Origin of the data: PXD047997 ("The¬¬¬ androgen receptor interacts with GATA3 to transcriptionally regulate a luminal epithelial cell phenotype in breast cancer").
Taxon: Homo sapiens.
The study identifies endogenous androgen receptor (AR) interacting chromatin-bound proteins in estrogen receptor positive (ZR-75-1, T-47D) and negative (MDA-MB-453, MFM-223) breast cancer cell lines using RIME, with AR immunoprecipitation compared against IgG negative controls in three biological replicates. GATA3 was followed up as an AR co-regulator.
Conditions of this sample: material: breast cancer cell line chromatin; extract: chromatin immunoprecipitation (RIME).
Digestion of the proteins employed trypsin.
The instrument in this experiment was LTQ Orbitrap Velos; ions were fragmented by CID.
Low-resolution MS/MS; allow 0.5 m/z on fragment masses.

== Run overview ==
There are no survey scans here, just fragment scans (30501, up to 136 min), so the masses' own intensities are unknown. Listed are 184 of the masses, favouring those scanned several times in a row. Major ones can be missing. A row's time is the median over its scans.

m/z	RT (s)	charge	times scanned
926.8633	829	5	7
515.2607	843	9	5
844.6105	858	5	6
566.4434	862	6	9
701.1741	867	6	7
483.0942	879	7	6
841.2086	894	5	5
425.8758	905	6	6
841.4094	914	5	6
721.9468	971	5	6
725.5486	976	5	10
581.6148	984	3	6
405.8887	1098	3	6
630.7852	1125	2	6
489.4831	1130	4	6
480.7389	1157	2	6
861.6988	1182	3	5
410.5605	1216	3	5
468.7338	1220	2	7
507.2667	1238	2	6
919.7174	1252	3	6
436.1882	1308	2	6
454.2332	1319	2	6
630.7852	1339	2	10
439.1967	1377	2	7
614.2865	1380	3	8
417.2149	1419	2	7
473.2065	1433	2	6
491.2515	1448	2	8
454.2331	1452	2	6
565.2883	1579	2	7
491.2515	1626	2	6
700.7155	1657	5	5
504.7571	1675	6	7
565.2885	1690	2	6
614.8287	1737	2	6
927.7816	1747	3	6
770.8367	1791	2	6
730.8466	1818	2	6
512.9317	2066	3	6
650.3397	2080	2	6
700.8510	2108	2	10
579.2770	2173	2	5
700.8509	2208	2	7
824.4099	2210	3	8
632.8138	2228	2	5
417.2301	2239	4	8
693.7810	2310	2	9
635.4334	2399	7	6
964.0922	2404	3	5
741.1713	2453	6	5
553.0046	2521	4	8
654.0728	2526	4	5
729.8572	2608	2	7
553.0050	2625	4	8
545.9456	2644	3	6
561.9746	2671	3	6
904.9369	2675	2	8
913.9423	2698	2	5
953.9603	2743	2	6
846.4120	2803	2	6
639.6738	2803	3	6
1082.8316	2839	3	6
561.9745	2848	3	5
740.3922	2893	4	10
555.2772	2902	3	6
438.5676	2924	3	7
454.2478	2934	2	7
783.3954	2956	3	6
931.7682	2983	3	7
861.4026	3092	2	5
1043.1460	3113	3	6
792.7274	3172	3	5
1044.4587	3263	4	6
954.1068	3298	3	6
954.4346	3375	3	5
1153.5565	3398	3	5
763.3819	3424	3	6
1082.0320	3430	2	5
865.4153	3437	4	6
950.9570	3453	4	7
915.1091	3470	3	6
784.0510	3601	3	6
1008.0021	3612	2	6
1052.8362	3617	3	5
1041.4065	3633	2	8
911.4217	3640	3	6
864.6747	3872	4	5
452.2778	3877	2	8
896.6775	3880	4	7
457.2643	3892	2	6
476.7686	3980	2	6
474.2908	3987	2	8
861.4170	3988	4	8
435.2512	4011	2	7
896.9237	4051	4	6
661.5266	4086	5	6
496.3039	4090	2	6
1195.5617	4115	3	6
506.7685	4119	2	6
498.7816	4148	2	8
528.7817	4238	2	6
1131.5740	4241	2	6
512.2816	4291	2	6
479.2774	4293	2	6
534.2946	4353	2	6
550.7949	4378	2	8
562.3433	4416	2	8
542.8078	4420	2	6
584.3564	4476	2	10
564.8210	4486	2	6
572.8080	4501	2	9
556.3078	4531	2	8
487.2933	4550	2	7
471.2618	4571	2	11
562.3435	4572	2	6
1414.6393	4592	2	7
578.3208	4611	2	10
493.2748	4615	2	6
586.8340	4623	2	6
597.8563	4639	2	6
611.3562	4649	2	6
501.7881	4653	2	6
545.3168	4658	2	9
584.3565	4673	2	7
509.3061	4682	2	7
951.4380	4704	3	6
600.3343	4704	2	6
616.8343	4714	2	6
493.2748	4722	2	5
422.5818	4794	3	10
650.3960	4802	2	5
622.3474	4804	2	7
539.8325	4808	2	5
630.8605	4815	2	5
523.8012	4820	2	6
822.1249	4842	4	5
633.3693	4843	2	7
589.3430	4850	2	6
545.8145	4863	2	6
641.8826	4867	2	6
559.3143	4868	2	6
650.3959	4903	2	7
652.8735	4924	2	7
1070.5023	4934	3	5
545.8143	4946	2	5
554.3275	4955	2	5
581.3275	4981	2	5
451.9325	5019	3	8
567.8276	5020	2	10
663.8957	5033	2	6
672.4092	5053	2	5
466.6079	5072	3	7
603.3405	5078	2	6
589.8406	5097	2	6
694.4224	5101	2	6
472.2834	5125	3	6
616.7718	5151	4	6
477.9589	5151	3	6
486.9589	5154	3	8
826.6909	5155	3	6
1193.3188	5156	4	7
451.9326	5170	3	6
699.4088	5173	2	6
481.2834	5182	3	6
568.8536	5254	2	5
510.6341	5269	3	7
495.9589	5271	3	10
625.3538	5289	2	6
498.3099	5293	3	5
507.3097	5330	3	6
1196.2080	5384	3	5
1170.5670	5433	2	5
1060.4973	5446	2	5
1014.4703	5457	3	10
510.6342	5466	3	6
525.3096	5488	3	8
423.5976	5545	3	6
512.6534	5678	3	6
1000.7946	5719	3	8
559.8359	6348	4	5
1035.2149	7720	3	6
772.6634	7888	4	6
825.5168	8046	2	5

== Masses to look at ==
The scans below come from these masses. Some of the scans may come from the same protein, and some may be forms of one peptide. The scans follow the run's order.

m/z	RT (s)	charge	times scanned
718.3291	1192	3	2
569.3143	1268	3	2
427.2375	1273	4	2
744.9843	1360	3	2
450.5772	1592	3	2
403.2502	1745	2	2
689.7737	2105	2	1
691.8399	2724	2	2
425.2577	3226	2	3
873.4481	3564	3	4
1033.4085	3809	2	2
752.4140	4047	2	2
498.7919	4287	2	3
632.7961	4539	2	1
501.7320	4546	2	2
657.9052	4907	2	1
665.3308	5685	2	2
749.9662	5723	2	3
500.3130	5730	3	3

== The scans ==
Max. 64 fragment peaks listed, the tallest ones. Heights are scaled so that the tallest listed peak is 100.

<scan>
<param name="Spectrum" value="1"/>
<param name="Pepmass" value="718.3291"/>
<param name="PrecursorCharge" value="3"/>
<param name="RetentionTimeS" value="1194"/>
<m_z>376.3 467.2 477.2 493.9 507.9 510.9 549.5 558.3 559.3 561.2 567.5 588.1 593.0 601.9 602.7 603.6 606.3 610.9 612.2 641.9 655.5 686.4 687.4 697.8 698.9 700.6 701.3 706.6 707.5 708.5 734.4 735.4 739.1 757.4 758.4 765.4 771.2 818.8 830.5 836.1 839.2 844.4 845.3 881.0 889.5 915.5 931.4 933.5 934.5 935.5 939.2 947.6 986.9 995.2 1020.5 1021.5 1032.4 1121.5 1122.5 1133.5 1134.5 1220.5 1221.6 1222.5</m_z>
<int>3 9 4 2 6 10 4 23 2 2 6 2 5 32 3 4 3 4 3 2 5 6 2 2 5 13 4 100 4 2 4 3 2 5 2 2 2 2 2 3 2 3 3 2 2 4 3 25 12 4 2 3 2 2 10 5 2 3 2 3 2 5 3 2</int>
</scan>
Peptide candidates:
1) LQEEGEASSTTSPTEETTQK	99%
Peak annotations:
601.9,b12-H2O++
933.5,y8+
558.3,b11-H2O++
934.5,y8+ iso1
1020.5,y9+
510.9,y9++
467.2,y8++
686.4,b6+
698.9,y13++
757.4,b7+
1021.5,y9+ iso1
655.5,y12++
477.2,y4+
610.9,b12++
734.4,y14++
915.5,y8-H2O+
376.3,y3+
1121.5,y10+
1133.5,b11+
931.4,b9+
844.4,b8+
606.3,y5+
561.2,y10++
687.4,b6+ iso1
1122.5,y10+ iso1
889.5,b17++
758.4,b7+ iso1
1134.5,b11+ iso1

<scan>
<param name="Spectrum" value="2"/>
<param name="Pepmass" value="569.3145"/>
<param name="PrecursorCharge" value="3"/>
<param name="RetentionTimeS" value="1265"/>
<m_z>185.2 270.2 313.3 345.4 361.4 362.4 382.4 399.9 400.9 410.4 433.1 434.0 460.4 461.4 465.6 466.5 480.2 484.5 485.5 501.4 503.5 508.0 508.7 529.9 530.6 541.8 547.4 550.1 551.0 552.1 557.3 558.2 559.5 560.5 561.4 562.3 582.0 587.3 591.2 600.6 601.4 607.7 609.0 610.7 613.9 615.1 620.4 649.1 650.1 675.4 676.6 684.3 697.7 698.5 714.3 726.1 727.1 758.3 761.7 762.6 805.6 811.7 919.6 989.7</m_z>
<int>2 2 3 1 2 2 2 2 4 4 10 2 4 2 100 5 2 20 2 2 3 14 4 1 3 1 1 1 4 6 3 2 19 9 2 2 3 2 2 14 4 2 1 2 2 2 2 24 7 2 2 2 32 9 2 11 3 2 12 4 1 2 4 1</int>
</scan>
Peptide candidates:
1) ALAGPPPPPPPPHPHAR	99%
Peak annotations:
465.6,y13+++
697.7,y13++
649.1,y12++
484.5,y14+++
600.6,y11++
508.0,y15+++
761.7,y15++
726.1,y14++
433.1,y12+++
552.1,y10++
410.4,b5+
503.5,y9++
313.3,b4+
613.9,b13++

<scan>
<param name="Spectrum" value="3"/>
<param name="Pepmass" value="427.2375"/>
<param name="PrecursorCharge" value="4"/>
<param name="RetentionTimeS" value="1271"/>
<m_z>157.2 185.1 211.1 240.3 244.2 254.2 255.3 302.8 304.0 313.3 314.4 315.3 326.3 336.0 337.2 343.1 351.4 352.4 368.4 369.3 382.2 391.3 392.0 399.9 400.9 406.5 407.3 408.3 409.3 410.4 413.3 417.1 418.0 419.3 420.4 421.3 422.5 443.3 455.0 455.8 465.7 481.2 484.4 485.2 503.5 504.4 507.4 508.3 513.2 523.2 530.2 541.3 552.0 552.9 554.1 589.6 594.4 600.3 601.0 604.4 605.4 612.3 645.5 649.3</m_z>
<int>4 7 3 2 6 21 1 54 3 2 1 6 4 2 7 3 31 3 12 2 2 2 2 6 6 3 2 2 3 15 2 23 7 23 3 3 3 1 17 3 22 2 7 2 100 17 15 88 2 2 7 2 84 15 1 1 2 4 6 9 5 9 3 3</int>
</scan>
Same neutral mass as scan 2, at another charge and at about the same time. The peaks in common include scan 2's b4+, b5+, y9++, y10++, y13+++ and y15+++.
Peptide candidates:
1) ALAGPPPPPPPPHPHAR	99%
Peak annotations:
503.5,y9++
508.3,y15+++
552.0,y10++
302.8,b7++
351.4,b8++
465.7,y13+++
254.2,b6++
455.0,y8++
410.4,b5+
507.4,b6+
368.4,y10+++
604.4,b7+
185.1,b2+
313.3,b4+

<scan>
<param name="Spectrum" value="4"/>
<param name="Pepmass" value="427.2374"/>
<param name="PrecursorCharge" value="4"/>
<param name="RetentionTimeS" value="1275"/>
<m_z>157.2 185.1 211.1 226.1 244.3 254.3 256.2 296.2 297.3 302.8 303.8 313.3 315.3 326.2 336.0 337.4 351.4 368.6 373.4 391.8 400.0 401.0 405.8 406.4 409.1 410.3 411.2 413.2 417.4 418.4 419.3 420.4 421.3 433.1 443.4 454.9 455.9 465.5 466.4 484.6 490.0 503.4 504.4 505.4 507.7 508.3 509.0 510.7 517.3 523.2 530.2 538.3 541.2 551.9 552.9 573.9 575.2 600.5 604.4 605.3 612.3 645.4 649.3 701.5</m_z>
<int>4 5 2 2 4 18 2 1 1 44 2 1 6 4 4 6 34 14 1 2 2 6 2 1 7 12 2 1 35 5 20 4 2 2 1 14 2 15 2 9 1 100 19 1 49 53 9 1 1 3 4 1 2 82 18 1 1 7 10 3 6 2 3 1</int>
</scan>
The same precursor as scan 3 and at about the same time. Recurring here: scan 3's b7++, b8++, y8++, y9++, y10++, y10+++, y13+++ and y15+++.
Peptide candidates:
1) ALAGPPPPPPPPHPHAR	99%
Peak annotations:
503.4,y9++
551.9,y10++
508.3,y15+++
302.8,b7++
351.4,b8++
254.3,b6++
465.5,y13+++
368.6,y10+++
454.9,y8++
410.3,b5+
604.4,b7+
484.6,y14+++
185.1,b2+
605.3,b7+ iso1
411.2,b5+ iso1

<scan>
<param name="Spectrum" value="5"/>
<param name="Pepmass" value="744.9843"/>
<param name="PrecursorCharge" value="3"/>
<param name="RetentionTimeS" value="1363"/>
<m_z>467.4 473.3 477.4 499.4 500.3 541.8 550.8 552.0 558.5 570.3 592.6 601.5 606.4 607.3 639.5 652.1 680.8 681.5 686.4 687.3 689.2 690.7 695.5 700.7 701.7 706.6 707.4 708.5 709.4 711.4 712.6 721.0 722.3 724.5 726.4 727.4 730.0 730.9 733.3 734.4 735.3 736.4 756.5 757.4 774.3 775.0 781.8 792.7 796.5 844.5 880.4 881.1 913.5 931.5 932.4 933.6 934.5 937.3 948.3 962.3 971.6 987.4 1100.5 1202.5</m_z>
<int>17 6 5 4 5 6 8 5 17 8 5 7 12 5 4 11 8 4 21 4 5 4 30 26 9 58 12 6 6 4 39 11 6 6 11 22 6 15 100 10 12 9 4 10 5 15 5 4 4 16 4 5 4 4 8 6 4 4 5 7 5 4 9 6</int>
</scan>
Against scan 1, the neutral mass is about 79.97 Da heavier. Recurring here: scan 1's b6+, b7+, b8+, b9+, y4+, y5+ and y8++. Moved by the same mass, divided by the ion's charge: scan 1's y9+ to 1100.5, y10++ to 601.5, y12++ to 695.5.
Peptide candidates:
1) LQEEGEASSTTS[Phospho]PTEETTQK	95%
Peak annotations:
712.6,precursor-H3PO4+++
695.5,y12++
686.4,b6+
467.4,y8++
558.5,b11-H2O++
844.5,b8+
606.4,y5+
735.3,y6+
652.1,y11++
757.4,b7+
1100.5,y9+
932.4,y17++
601.5,y10++
477.4,y4+
500.3,b4+
607.3,y5+ iso1
880.4,b17-H3PO4++
687.3,b6+ iso1
931.5,b9+
913.5,b9-H2O+

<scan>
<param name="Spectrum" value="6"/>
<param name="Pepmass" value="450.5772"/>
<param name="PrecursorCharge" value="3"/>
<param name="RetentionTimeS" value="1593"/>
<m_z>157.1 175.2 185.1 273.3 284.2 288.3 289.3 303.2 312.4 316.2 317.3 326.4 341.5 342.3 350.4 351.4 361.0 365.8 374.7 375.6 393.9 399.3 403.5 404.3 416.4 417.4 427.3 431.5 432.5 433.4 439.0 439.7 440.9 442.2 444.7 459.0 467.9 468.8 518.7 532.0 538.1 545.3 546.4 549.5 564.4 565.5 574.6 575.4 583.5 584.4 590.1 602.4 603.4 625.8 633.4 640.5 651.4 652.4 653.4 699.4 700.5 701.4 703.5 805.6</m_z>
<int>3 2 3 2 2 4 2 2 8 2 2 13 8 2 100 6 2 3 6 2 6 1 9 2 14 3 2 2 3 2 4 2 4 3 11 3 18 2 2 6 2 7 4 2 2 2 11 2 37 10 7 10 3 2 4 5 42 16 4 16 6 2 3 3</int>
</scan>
Peptide candidates:
1) ALEHLSPGEQLR	99%
Peak annotations:
350.4,y6++
651.4,b6+
583.5,y10++
467.9,b9++
652.4,b6+ iso1
699.4,y6+
416.4,y3+
326.4,b6++
444.7,precursor-H2O+++
574.6,y10-H2O++
602.4,y5+
403.5,b8++
545.3,y4+
374.7,b7++
393.9,y7++
532.0,b10++
700.5,y6+ iso1
288.3,y2+
633.4,b6-H2O+
603.4,y5+ iso1
185.1,b2+
417.4,y3+ iso1
805.6,b8+
175.2,y1+
564.4,b5+

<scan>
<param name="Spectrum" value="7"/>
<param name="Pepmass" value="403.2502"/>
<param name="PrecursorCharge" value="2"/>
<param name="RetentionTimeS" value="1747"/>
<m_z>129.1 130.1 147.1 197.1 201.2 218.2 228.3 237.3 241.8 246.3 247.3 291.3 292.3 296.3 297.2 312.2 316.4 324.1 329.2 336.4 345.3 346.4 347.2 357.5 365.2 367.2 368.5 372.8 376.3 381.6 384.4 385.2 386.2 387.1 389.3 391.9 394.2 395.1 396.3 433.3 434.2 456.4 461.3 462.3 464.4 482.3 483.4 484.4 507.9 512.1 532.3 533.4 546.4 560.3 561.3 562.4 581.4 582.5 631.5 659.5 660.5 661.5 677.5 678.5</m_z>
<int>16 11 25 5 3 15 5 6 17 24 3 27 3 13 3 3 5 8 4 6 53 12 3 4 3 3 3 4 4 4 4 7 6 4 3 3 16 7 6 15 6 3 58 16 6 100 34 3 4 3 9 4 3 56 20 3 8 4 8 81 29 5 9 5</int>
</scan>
Peptide candidates:
1) [Gln->pyro-Glu]-QLVHVVK	99%
Peak annotations:
482.3,y4+
659.5,b6+
461.3,b4+
560.3,b5+
345.3,y3+
483.4,y4+ iso1
660.5,b6+ iso1
291.3,y5++
147.1,y1+
246.3,y2+
561.3,b5+ iso1
241.8,y4++
394.2,precursor-H2O++
129.1,y1-H2O+
462.3,b4+ iso1
433.3,a4+
296.3,a3+
532.3,a5+
677.5,y6-NH3+
324.1,b3+
581.4,y5+
678.5,y6-NH3+ iso1
197.1,a2+
582.5,y5+ iso1

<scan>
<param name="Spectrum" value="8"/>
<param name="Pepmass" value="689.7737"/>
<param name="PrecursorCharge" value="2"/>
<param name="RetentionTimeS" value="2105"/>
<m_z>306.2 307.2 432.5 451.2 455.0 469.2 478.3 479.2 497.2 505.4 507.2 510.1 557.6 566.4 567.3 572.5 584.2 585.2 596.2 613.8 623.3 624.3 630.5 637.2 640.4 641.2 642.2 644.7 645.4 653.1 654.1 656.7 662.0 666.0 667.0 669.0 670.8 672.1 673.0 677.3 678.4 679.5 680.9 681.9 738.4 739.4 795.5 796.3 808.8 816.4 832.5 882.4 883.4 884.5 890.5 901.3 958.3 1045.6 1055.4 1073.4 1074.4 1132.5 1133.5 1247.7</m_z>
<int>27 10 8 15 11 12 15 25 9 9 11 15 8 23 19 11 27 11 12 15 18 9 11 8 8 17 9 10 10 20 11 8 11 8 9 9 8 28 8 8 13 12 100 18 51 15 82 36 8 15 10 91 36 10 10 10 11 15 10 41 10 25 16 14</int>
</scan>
Peptide candidates:
1) MDSYSGPYGDMR	99%
Peak annotations:
680.9,precursor-H2O++
882.4,y8+
795.5,y7+
738.4,y6+
1073.4,b10+
796.3,y7+ iso1
883.4,y8+ iso1
584.2,b5+
306.2,y2+
479.2,b4-H2O+
1132.5,y10+
623.3,y5-H2O+ or b6-H2O+
641.2,b6+ or y5+
1133.5,y10+ iso1
478.3,y4+
739.4,y6+ iso1
1045.6,y9+
469.2,a4+
958.3,b9+
585.2,b5+ iso1
1074.4,b10+ iso1
901.3,b8+
1055.4,b10-H2O+
497.2,b4+

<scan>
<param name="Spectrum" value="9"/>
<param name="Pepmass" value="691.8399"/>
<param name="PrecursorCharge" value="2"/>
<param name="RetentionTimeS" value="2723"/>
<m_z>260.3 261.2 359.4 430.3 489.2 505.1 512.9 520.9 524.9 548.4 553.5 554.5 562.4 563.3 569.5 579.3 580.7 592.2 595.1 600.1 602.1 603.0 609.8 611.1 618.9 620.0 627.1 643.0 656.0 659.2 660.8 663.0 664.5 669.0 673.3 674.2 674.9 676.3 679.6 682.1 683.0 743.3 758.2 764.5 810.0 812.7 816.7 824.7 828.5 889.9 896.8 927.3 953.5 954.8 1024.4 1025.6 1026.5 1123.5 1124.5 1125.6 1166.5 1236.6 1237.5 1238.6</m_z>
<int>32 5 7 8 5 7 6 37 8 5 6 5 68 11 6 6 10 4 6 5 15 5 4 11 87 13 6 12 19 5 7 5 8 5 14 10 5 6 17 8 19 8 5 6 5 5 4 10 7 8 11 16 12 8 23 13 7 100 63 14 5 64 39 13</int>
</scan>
Peptide candidates:
1) NLHVDDQMAVIQ	70%
Peak annotations:
1123.5,b10+
618.9,b11++
562.4,b10++ or b5-NH3+
1236.6,b11+
1124.5,b10+ iso1
1237.5,b11+ iso1
260.3,y2+
1024.4,b9+
683.0,precursor-H2O++
1025.6,b9+ iso1
953.5,b8+
430.3,y4+
359.4,y3+
676.3,b6-H2O+
579.3,b5+

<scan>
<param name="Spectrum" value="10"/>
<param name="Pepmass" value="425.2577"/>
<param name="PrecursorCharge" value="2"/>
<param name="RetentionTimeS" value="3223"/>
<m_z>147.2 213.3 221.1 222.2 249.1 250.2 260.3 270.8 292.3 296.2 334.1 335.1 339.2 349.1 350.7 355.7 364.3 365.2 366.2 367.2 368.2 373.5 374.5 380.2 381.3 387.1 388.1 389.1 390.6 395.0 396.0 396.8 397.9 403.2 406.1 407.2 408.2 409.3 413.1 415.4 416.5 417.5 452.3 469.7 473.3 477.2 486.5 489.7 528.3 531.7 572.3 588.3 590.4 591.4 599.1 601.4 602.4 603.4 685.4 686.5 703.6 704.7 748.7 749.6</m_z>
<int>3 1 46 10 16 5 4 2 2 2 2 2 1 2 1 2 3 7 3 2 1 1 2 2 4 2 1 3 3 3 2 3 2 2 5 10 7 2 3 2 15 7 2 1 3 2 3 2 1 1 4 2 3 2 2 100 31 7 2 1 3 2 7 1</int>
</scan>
Peptide candidates:
1) TFDLLIK	99%
Peak annotations:
601.4,y5+
221.1,a2+
602.4,y5+ iso1
249.1,b2+
416.5,precursor-H2O++
748.7,y6+
572.3,b5-H2O+
260.3,y2+
147.2,y1+
703.6,b6+
364.3,b3+
590.4,b5+
486.5,y4+
685.4,b6-H2O+
704.7,b6+ iso1
749.6,y6+ iso1
686.5,b6-H2O+ iso1

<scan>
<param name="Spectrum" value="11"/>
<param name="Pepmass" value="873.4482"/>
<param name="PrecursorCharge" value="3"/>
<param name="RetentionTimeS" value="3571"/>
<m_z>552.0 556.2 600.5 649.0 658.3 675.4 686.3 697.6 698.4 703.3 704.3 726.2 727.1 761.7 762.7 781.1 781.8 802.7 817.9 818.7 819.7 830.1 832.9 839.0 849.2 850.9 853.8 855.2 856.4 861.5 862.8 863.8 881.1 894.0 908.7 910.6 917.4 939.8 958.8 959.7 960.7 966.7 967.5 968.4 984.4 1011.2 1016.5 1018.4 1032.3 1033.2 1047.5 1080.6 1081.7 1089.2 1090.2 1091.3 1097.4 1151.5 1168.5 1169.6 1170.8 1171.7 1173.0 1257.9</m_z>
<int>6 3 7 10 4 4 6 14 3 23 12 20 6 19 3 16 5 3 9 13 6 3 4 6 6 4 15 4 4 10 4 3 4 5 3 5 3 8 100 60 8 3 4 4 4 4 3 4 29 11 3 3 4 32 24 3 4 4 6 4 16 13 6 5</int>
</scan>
Against scan 2, this peptide measures about 912.40 Da heavier. Recurring here: that scan's y12++, y13++, y14++ and y15++.
Peptide candidates:
1) DYYNFPLALAGPPPPPPPPHPHAR	99%
Peak annotations:
958.8,y19++
1089.2,y21++
1032.3,y20++
703.3,b5+
726.2,y14++
761.7,y15++
1170.8,y22++
781.1,y22+++
853.8,y17++
697.6,y13++
704.3,b5+ iso1
649.0,y12++
817.9,y16++
1168.5,b10+
967.5,b8-NH3+
1169.6,b10+ iso1
1097.4,b9+
984.4,b8+
556.2,b4+

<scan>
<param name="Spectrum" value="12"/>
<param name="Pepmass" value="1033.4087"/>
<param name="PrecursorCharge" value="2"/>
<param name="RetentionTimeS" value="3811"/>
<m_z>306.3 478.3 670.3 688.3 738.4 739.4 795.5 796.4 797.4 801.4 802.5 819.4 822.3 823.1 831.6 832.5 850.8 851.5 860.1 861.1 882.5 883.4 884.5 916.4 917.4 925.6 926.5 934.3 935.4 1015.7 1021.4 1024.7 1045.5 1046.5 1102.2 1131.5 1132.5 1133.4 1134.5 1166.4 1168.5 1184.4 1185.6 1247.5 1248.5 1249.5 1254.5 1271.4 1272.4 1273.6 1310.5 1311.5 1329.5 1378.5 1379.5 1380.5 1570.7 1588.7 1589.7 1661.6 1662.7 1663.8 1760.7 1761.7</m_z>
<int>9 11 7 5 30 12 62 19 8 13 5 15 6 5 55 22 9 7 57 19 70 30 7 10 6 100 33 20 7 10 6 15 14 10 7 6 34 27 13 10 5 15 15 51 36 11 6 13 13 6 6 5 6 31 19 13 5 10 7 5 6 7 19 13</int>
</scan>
Relative to scan 8, the neutral mass is about 687.27 Da heavier. Shared peaks include that scan's y2+, y4+, y6+, y7+, y8+, y9+ and y10+. Shifted by that mass: that scan's b4+ to 1184.4 (b10+ here), b5+ to 1271.4 (b11+ here), b8+ to 1588.7 (b14+ here), b10+ to 1760.7 (b16+ here).
Peptide candidates:
1) SEMGPWMDSYSGPYGDMR	99%
Peak annotations:
925.6,y16++
882.5,y8+
795.5,y7+
860.1,y15++
831.6,y14++
1247.5,y11+
1248.5,y11+ iso1
1132.5,y10+
1378.5,y12+
738.4,y6+
883.4,y8+ iso1
1133.4,y10+ iso1
934.3,b8+
1379.5,y12+ iso1
796.4,y7+ iso1
1760.7,b16+
819.4,b7+
1024.7,precursor-H2O++
1184.4,b10+
1045.5,y9+
1761.7,b16+ iso1
801.4,b7-H2O+
1271.4,b11+
739.4,y6+ iso1
478.3,y4+
916.4,b8-H2O+
1588.7,b14+
1046.5,y9+ iso1
1166.4,b10-H2O+
306.3,y2+
935.4,b8+ iso1
670.3,b6-H2O+
1589.7,b14+ iso1
1310.5,b12-H2O+
1662.7,y14+ iso1
917.4,b8-H2O+ iso1
1254.5,b11-NH3+
1021.4,b9+
1311.5,b12-H2O+ iso1
1570.7,b14-H2O+
1661.6,y14+
802.5,b7-H2O+ iso1
688.3,b6+

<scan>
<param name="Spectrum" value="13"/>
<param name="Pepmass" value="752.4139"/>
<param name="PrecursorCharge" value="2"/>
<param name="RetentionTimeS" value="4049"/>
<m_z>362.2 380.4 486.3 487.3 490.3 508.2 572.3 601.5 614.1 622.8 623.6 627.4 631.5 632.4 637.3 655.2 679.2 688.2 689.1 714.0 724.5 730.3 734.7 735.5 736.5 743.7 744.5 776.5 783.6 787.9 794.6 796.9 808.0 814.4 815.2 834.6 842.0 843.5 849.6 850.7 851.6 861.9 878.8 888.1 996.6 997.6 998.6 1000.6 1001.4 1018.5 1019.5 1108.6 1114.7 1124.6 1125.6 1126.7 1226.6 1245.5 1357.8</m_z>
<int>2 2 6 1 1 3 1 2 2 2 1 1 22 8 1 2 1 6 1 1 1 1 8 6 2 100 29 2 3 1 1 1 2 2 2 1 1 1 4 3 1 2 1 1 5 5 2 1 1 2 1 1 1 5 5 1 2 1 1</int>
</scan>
Peptide candidates:
1) ELHQFTFDLLIK	99%
Peak annotations:
743.7,precursor-H2O++
631.5,y10++
486.3,y4+
996.6,y8+
1124.6,y9+
849.6,y7+
508.2,b4+
1018.5,b8+
655.2,b5+
487.3,y4+ iso1
1019.5,b8+ iso1

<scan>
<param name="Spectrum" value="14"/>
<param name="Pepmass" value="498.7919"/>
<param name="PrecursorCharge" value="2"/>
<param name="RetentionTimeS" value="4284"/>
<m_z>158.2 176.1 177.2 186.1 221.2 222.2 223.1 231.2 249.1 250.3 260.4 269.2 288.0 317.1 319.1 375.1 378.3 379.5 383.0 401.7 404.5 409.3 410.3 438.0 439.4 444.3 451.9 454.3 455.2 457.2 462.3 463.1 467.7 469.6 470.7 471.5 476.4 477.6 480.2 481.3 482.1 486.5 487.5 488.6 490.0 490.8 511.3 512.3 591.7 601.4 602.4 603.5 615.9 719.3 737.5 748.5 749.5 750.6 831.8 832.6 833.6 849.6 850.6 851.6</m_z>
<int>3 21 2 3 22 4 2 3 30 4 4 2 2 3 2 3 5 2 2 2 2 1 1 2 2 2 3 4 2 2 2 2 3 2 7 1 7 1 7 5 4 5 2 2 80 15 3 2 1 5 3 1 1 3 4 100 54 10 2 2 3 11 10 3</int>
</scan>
Relative to scan 10, this peptide measures about 147.07 Da heavier. Recurring here: that scan's y2+, y4+, y5+ and y6+. Shifted by that mass: that scan's b3+ to 511.3 (b4+ here), b5+ to 737.5 (b6+ here).
Peptide candidates:
1) FTFDLLIK	99%
Peak annotations:
748.5,y6+
490.0,precursor-H2O++
749.5,y6+ iso1
249.1,b2+
221.2,a2+
849.6,y7+
378.3,b3-H2O+
601.4,y5+
486.5,y4+
737.5,b6+
260.4,y2+
511.3,b4+
231.2,b2-H2O+
379.5,b3-H2O+ iso1
487.5,y4+ iso1

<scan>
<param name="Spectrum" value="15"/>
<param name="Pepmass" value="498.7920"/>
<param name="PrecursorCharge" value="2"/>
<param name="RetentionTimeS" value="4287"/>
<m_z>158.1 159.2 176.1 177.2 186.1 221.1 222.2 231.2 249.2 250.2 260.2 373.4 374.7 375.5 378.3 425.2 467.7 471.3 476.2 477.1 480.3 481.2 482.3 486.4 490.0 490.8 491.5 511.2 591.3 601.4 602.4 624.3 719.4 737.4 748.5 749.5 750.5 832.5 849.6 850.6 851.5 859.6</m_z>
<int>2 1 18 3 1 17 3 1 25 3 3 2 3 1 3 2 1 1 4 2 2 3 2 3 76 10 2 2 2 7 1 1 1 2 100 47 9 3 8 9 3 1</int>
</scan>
The same precursor as scan 14 and at about the same time. The peaks in common include scan 14's b2+, b4+, b6+, y2+, y4+, y5+, y6+ and y7+.
Peptide candidates:
1) FTFDLLIK	99%
Peak annotations:
748.5,y6+
490.0,precursor-H2O++
749.5,y6+ iso1
249.2,b2+
221.1,a2+
850.6,b7+
849.6,y7+
601.4,y5+
378.3,b3-H2O+
851.5,b7+ iso1
260.2,y2+
486.4,y4+
737.4,b6+
511.2,b4+
602.4,y5+ iso1
719.4,b6-H2O+

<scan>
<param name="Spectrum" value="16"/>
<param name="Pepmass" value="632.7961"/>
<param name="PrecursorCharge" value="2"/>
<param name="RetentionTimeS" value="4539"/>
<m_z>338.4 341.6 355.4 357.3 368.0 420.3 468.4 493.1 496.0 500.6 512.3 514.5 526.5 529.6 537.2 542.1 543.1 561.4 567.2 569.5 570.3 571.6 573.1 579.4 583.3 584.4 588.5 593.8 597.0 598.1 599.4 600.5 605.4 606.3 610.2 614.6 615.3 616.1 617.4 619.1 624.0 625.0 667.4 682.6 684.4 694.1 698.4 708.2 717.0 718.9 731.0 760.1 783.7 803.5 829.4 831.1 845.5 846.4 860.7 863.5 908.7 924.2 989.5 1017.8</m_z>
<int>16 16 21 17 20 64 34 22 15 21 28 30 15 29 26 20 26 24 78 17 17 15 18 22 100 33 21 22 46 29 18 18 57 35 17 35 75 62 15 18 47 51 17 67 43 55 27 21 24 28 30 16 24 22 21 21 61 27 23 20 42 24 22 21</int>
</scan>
Peptide candidates:
1) LENPLDYGSAW	95%
Peak annotations:
583.3,y5+
567.2,b5+
682.6,b6+
420.3,y4+
845.5,b7+
624.0,precursor-H2O++
908.7,y8+
584.4,y5+ iso1
698.4,y6+
846.4,b7+ iso1
989.5,b9+
357.3,b3+

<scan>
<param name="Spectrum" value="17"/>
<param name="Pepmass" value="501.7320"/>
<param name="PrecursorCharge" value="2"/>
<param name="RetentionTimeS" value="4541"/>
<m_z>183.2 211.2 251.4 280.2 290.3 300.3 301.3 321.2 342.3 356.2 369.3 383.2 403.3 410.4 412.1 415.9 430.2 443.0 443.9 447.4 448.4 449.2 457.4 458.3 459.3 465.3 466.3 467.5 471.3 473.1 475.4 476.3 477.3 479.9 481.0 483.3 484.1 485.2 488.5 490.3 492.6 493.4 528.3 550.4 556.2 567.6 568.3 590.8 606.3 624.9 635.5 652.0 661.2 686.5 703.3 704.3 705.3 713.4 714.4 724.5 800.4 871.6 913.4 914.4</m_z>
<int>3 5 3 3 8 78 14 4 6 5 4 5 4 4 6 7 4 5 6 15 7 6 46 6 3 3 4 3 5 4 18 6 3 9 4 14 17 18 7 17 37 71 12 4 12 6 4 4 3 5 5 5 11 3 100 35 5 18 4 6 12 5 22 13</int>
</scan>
Peptide candidates:
1) DYYNFPLA	98%
Peak annotations:
703.3,b5+
300.3,y3+
492.6,precursor-H2O++
704.3,b5+ iso1
913.4,b7+
447.4,y4+
914.4,b7+ iso1
528.3,a4+
800.4,b6+
556.2,b4+

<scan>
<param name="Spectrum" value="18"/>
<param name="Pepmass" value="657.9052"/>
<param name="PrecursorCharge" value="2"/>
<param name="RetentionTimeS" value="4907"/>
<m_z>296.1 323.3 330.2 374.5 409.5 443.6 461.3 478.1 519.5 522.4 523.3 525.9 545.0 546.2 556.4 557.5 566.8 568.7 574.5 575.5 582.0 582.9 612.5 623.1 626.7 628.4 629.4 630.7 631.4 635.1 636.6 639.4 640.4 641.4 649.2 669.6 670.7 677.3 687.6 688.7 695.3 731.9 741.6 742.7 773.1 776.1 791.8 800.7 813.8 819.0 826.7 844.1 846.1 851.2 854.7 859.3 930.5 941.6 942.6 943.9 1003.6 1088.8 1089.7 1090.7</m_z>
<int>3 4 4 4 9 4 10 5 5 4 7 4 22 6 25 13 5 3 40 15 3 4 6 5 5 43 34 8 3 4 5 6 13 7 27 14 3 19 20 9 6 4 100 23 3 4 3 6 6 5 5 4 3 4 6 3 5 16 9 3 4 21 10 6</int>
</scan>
Peptide candidates:
1) LLFSIIPVDGLK	90%
Peak annotations:
741.6,y7+
628.4,y6+
574.5,b5+
649.2,precursor-H2O++
556.4,b5-H2O+
742.7,y7+ iso1
545.0,y10++
1088.8,y10+
687.6,b6+
941.6,y9+
575.5,b5+ iso1
669.6,b6-H2O+
461.3,b4+
1089.7,y10+ iso1
688.7,b6+ iso1
942.6,y9+ iso1
854.7,y8+
670.7,b6-H2O+ iso1

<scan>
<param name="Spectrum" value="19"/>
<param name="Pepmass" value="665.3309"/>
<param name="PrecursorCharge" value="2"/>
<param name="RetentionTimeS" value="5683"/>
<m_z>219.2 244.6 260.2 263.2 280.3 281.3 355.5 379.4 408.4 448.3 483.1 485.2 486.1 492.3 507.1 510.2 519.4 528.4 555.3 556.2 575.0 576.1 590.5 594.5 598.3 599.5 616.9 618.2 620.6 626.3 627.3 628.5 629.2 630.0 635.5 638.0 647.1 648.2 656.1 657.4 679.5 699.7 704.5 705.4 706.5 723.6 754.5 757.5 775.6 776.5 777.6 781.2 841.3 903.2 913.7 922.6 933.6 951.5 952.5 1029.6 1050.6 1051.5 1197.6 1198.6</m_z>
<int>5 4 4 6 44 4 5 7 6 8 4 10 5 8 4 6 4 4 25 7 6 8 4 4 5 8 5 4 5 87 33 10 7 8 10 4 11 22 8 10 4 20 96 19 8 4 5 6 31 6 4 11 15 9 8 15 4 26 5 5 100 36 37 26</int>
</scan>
Peptide candidates:
1) MLYFAPDLVFN	99%
Peak annotations:
1050.6,b9+
704.5,y6+
626.3,b5+
280.3,y2+
1197.6,b10+
1051.5,b9+ iso1
627.3,b5+ iso1
775.6,y7+
1198.6,y10+
951.5,b8+
555.3,b4+
922.6,y8+
492.3,y4+
556.2,b4+ iso1
379.4,y3+
776.5,y7+ iso1
757.5,y7-H2O+
408.4,b3+
263.2,y2-NH3+
952.5,b8+ iso1
598.3,a5+
933.6,b8-H2O+

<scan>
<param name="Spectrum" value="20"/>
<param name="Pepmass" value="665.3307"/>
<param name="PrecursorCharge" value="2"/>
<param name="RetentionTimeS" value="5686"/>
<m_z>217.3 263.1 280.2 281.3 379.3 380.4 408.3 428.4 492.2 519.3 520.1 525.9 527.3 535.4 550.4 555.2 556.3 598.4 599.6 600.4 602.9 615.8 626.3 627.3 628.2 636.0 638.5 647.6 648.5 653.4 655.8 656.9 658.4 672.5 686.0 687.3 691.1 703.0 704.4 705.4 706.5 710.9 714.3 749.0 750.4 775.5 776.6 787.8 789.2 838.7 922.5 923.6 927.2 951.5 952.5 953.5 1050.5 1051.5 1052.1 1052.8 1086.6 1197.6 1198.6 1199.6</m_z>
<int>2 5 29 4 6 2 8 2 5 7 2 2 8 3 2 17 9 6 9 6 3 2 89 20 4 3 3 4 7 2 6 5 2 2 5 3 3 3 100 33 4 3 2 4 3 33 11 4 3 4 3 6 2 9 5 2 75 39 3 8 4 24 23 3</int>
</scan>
The same precursor as scan 19 and at about the same time. Shared peaks include that scan's b10+, y2+, y3+, y4+, y6+, y7+, y8+ and y10+.
Peptide candidates:
1) MLYFAPDLVFN	99%
Peak annotations:
704.4,y6+
626.3,b5+
1050.5,b9+
1051.5,b9+ iso1
775.5,y7+
705.4,y6+ iso1
280.2,y2+
1197.6,b10+
1198.6,y10+
627.3,b5+ iso1
555.2,b4+
776.6,y7+ iso1
951.5,b8+
527.3,a4+
408.3,b3+
379.3,y3+
952.5,b8+ iso1
263.1,y2-NH3+
492.2,y4+
922.5,y8+
1199.6,y10+ iso1
687.3,y6-NH3+
217.3,a2+

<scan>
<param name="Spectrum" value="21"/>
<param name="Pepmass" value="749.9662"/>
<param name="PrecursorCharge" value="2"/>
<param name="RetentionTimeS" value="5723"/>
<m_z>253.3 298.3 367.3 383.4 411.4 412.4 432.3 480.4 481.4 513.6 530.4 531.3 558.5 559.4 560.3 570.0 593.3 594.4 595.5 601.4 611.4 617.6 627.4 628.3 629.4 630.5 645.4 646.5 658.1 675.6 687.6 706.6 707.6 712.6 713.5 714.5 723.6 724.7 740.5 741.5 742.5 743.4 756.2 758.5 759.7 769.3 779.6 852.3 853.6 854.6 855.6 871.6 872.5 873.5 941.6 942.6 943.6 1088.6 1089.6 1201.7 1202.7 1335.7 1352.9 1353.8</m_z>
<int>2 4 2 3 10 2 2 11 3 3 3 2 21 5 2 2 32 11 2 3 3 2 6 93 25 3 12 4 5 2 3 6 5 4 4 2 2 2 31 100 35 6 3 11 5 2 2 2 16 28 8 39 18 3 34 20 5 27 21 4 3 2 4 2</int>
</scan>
Compared with scan 18, the neutral mass is about 184.12 Da heavier. Shared peaks include scan 18's y6+, y7+, y8+, y9+ and y10+. Shifted by that mass: scan 18's b4+ to 645.4 (b6+ here), b5+ to 758.5 (b7+ here), b6+ to 871.6 (b8+ here).
Peptide candidates:
1) ALLLFSIIPVDGLK	99%
Peak annotations:
741.5,y7+
628.3,y6+
871.6,b8+
742.5,y7+ iso1
941.6,y9+
854.6,y8+
1088.6,y10+
629.4,y6+ iso1
1089.6,y10+ iso1
558.5,b5+
942.6,y9+ iso1
872.5,b8+ iso1
853.6,b8-H2O+
645.4,b6+
758.5,b7+
411.4,b4+
855.6,y8+ iso1
627.4,b6-H2O+
759.7,b7+ iso1
559.4,b5+ iso1
658.1,y12++
1352.9,b13+
1201.7,y11+
298.3,b3+
646.5,b6+ iso1
530.4,a5+
1202.7,y11+ iso1
383.4,a4+
611.4,y6-NH3+
601.4,y11++
1353.8,b13+ iso1
412.4,b4+ iso1
432.3,y4+
531.3,y5+

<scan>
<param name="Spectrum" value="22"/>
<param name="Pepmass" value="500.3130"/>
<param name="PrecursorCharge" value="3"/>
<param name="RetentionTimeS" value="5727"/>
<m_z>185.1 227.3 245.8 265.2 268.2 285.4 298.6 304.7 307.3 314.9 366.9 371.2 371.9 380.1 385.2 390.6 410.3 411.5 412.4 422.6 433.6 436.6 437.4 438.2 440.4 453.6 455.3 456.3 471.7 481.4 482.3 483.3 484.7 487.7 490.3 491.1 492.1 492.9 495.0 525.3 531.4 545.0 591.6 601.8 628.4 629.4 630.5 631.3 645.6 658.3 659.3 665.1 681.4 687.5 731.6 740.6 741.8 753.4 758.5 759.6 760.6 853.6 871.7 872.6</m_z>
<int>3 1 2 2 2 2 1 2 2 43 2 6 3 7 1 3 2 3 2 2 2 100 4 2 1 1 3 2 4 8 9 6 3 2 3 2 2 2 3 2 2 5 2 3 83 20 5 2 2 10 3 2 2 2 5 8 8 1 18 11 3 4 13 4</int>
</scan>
The same neutral mass as scan 21, at another charge and at about the same time. The peaks in common include scan 21's b4+, b6+, b7+, b8+, y6+ and y12++.
Peptide candidates:
1) ALLLFSIIPVDGLK	99%
Peak annotations:
436.6,b8++
628.4,y6+
314.9,y6++
629.4,y6+ iso1
758.5,b7+
871.7,b8+
759.6,b7+ iso1
658.3,y12++
740.6,b7-H2O+
545.0,y10++
872.6,b8+ iso1
411.5,b4+
645.6,b6+

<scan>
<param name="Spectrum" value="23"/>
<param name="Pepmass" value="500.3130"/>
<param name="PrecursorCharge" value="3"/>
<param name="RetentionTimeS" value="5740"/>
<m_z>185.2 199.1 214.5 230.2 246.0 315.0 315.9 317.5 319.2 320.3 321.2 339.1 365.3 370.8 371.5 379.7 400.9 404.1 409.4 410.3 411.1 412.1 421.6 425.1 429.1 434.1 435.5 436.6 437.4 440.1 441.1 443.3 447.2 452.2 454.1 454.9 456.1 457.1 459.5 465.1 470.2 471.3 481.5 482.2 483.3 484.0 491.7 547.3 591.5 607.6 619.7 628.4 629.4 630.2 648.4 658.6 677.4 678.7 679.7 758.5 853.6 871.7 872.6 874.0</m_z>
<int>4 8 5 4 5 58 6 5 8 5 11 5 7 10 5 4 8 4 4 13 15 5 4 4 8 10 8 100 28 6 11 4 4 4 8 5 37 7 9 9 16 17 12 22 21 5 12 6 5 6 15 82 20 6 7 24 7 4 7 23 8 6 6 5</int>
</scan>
Same precursor as scan 22 and at about the same time. Recurring here: scan 22's b4+, b7+, b8+, b8++, y6+ and y6++.
Peptide candidates:
1) ALLLFSIIPVDGLK	90%
Peak annotations:
436.6,b8++
628.4,y6+
315.0,y6++
758.5,b7+
629.4,y6+ iso1
471.3,y9++
411.1,b4+
370.8,b7-H2O++
871.7,b8+
412.1,b4+ iso1
185.2,b2+

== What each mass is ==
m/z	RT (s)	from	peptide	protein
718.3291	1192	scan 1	LQEEGEASSTTSPTEETTQK	AR
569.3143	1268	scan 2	ALAGPPPPPPPPHPHAR	AR
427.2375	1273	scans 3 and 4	ALAGPPPPPPPPHPHAR	AR
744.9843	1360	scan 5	LQEEGEASSTTS[Phospho]PTEETTQK	AR
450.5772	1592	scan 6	ALEHLSPGEQLR	AR
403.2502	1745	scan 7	[Gln->pyro-Glu]-QLVHVVK	AR
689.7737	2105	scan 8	MDSYSGPYGDMR	AR
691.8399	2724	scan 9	NLHVDDQMAVIQ (uncertain)	AR, if the peptide is right
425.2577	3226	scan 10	TFDLLIK	AR
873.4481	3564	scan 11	DYYNFPLALAGPPPPPPPPHPHAR	AR
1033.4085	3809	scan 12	SEMGPWMDSYSGPYGDMR	AR
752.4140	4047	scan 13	ELHQFTFDLLIK	AR
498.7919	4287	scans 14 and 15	FTFDLLIK	AR
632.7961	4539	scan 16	LENPLDYGSAW	AR
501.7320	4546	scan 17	DYYNFPLA	AR
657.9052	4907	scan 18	LLFSIIPVDGLK	AR
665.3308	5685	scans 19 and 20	MLYFAPDLVFN	AR
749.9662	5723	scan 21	ALLLFSIIPVDGLK	AR
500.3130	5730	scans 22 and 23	ALLLFSIIPVDGLK	AR

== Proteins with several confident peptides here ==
- Scans 1, 2, 3, 4, 5, 6, 7, 8, 10, 11, 12, 13, 14, 15, 16, 17, 18, 19, 20, 21, 22 and 23: 15 peptides of Androgen receptor (AR, P10275). These scans cover residues 253-264, 363-386, 389-399, 522-539, 640-659, 712-718, 762-772, 810-823 and 873-884 of its 920 residues. Scan 9 may belong here too.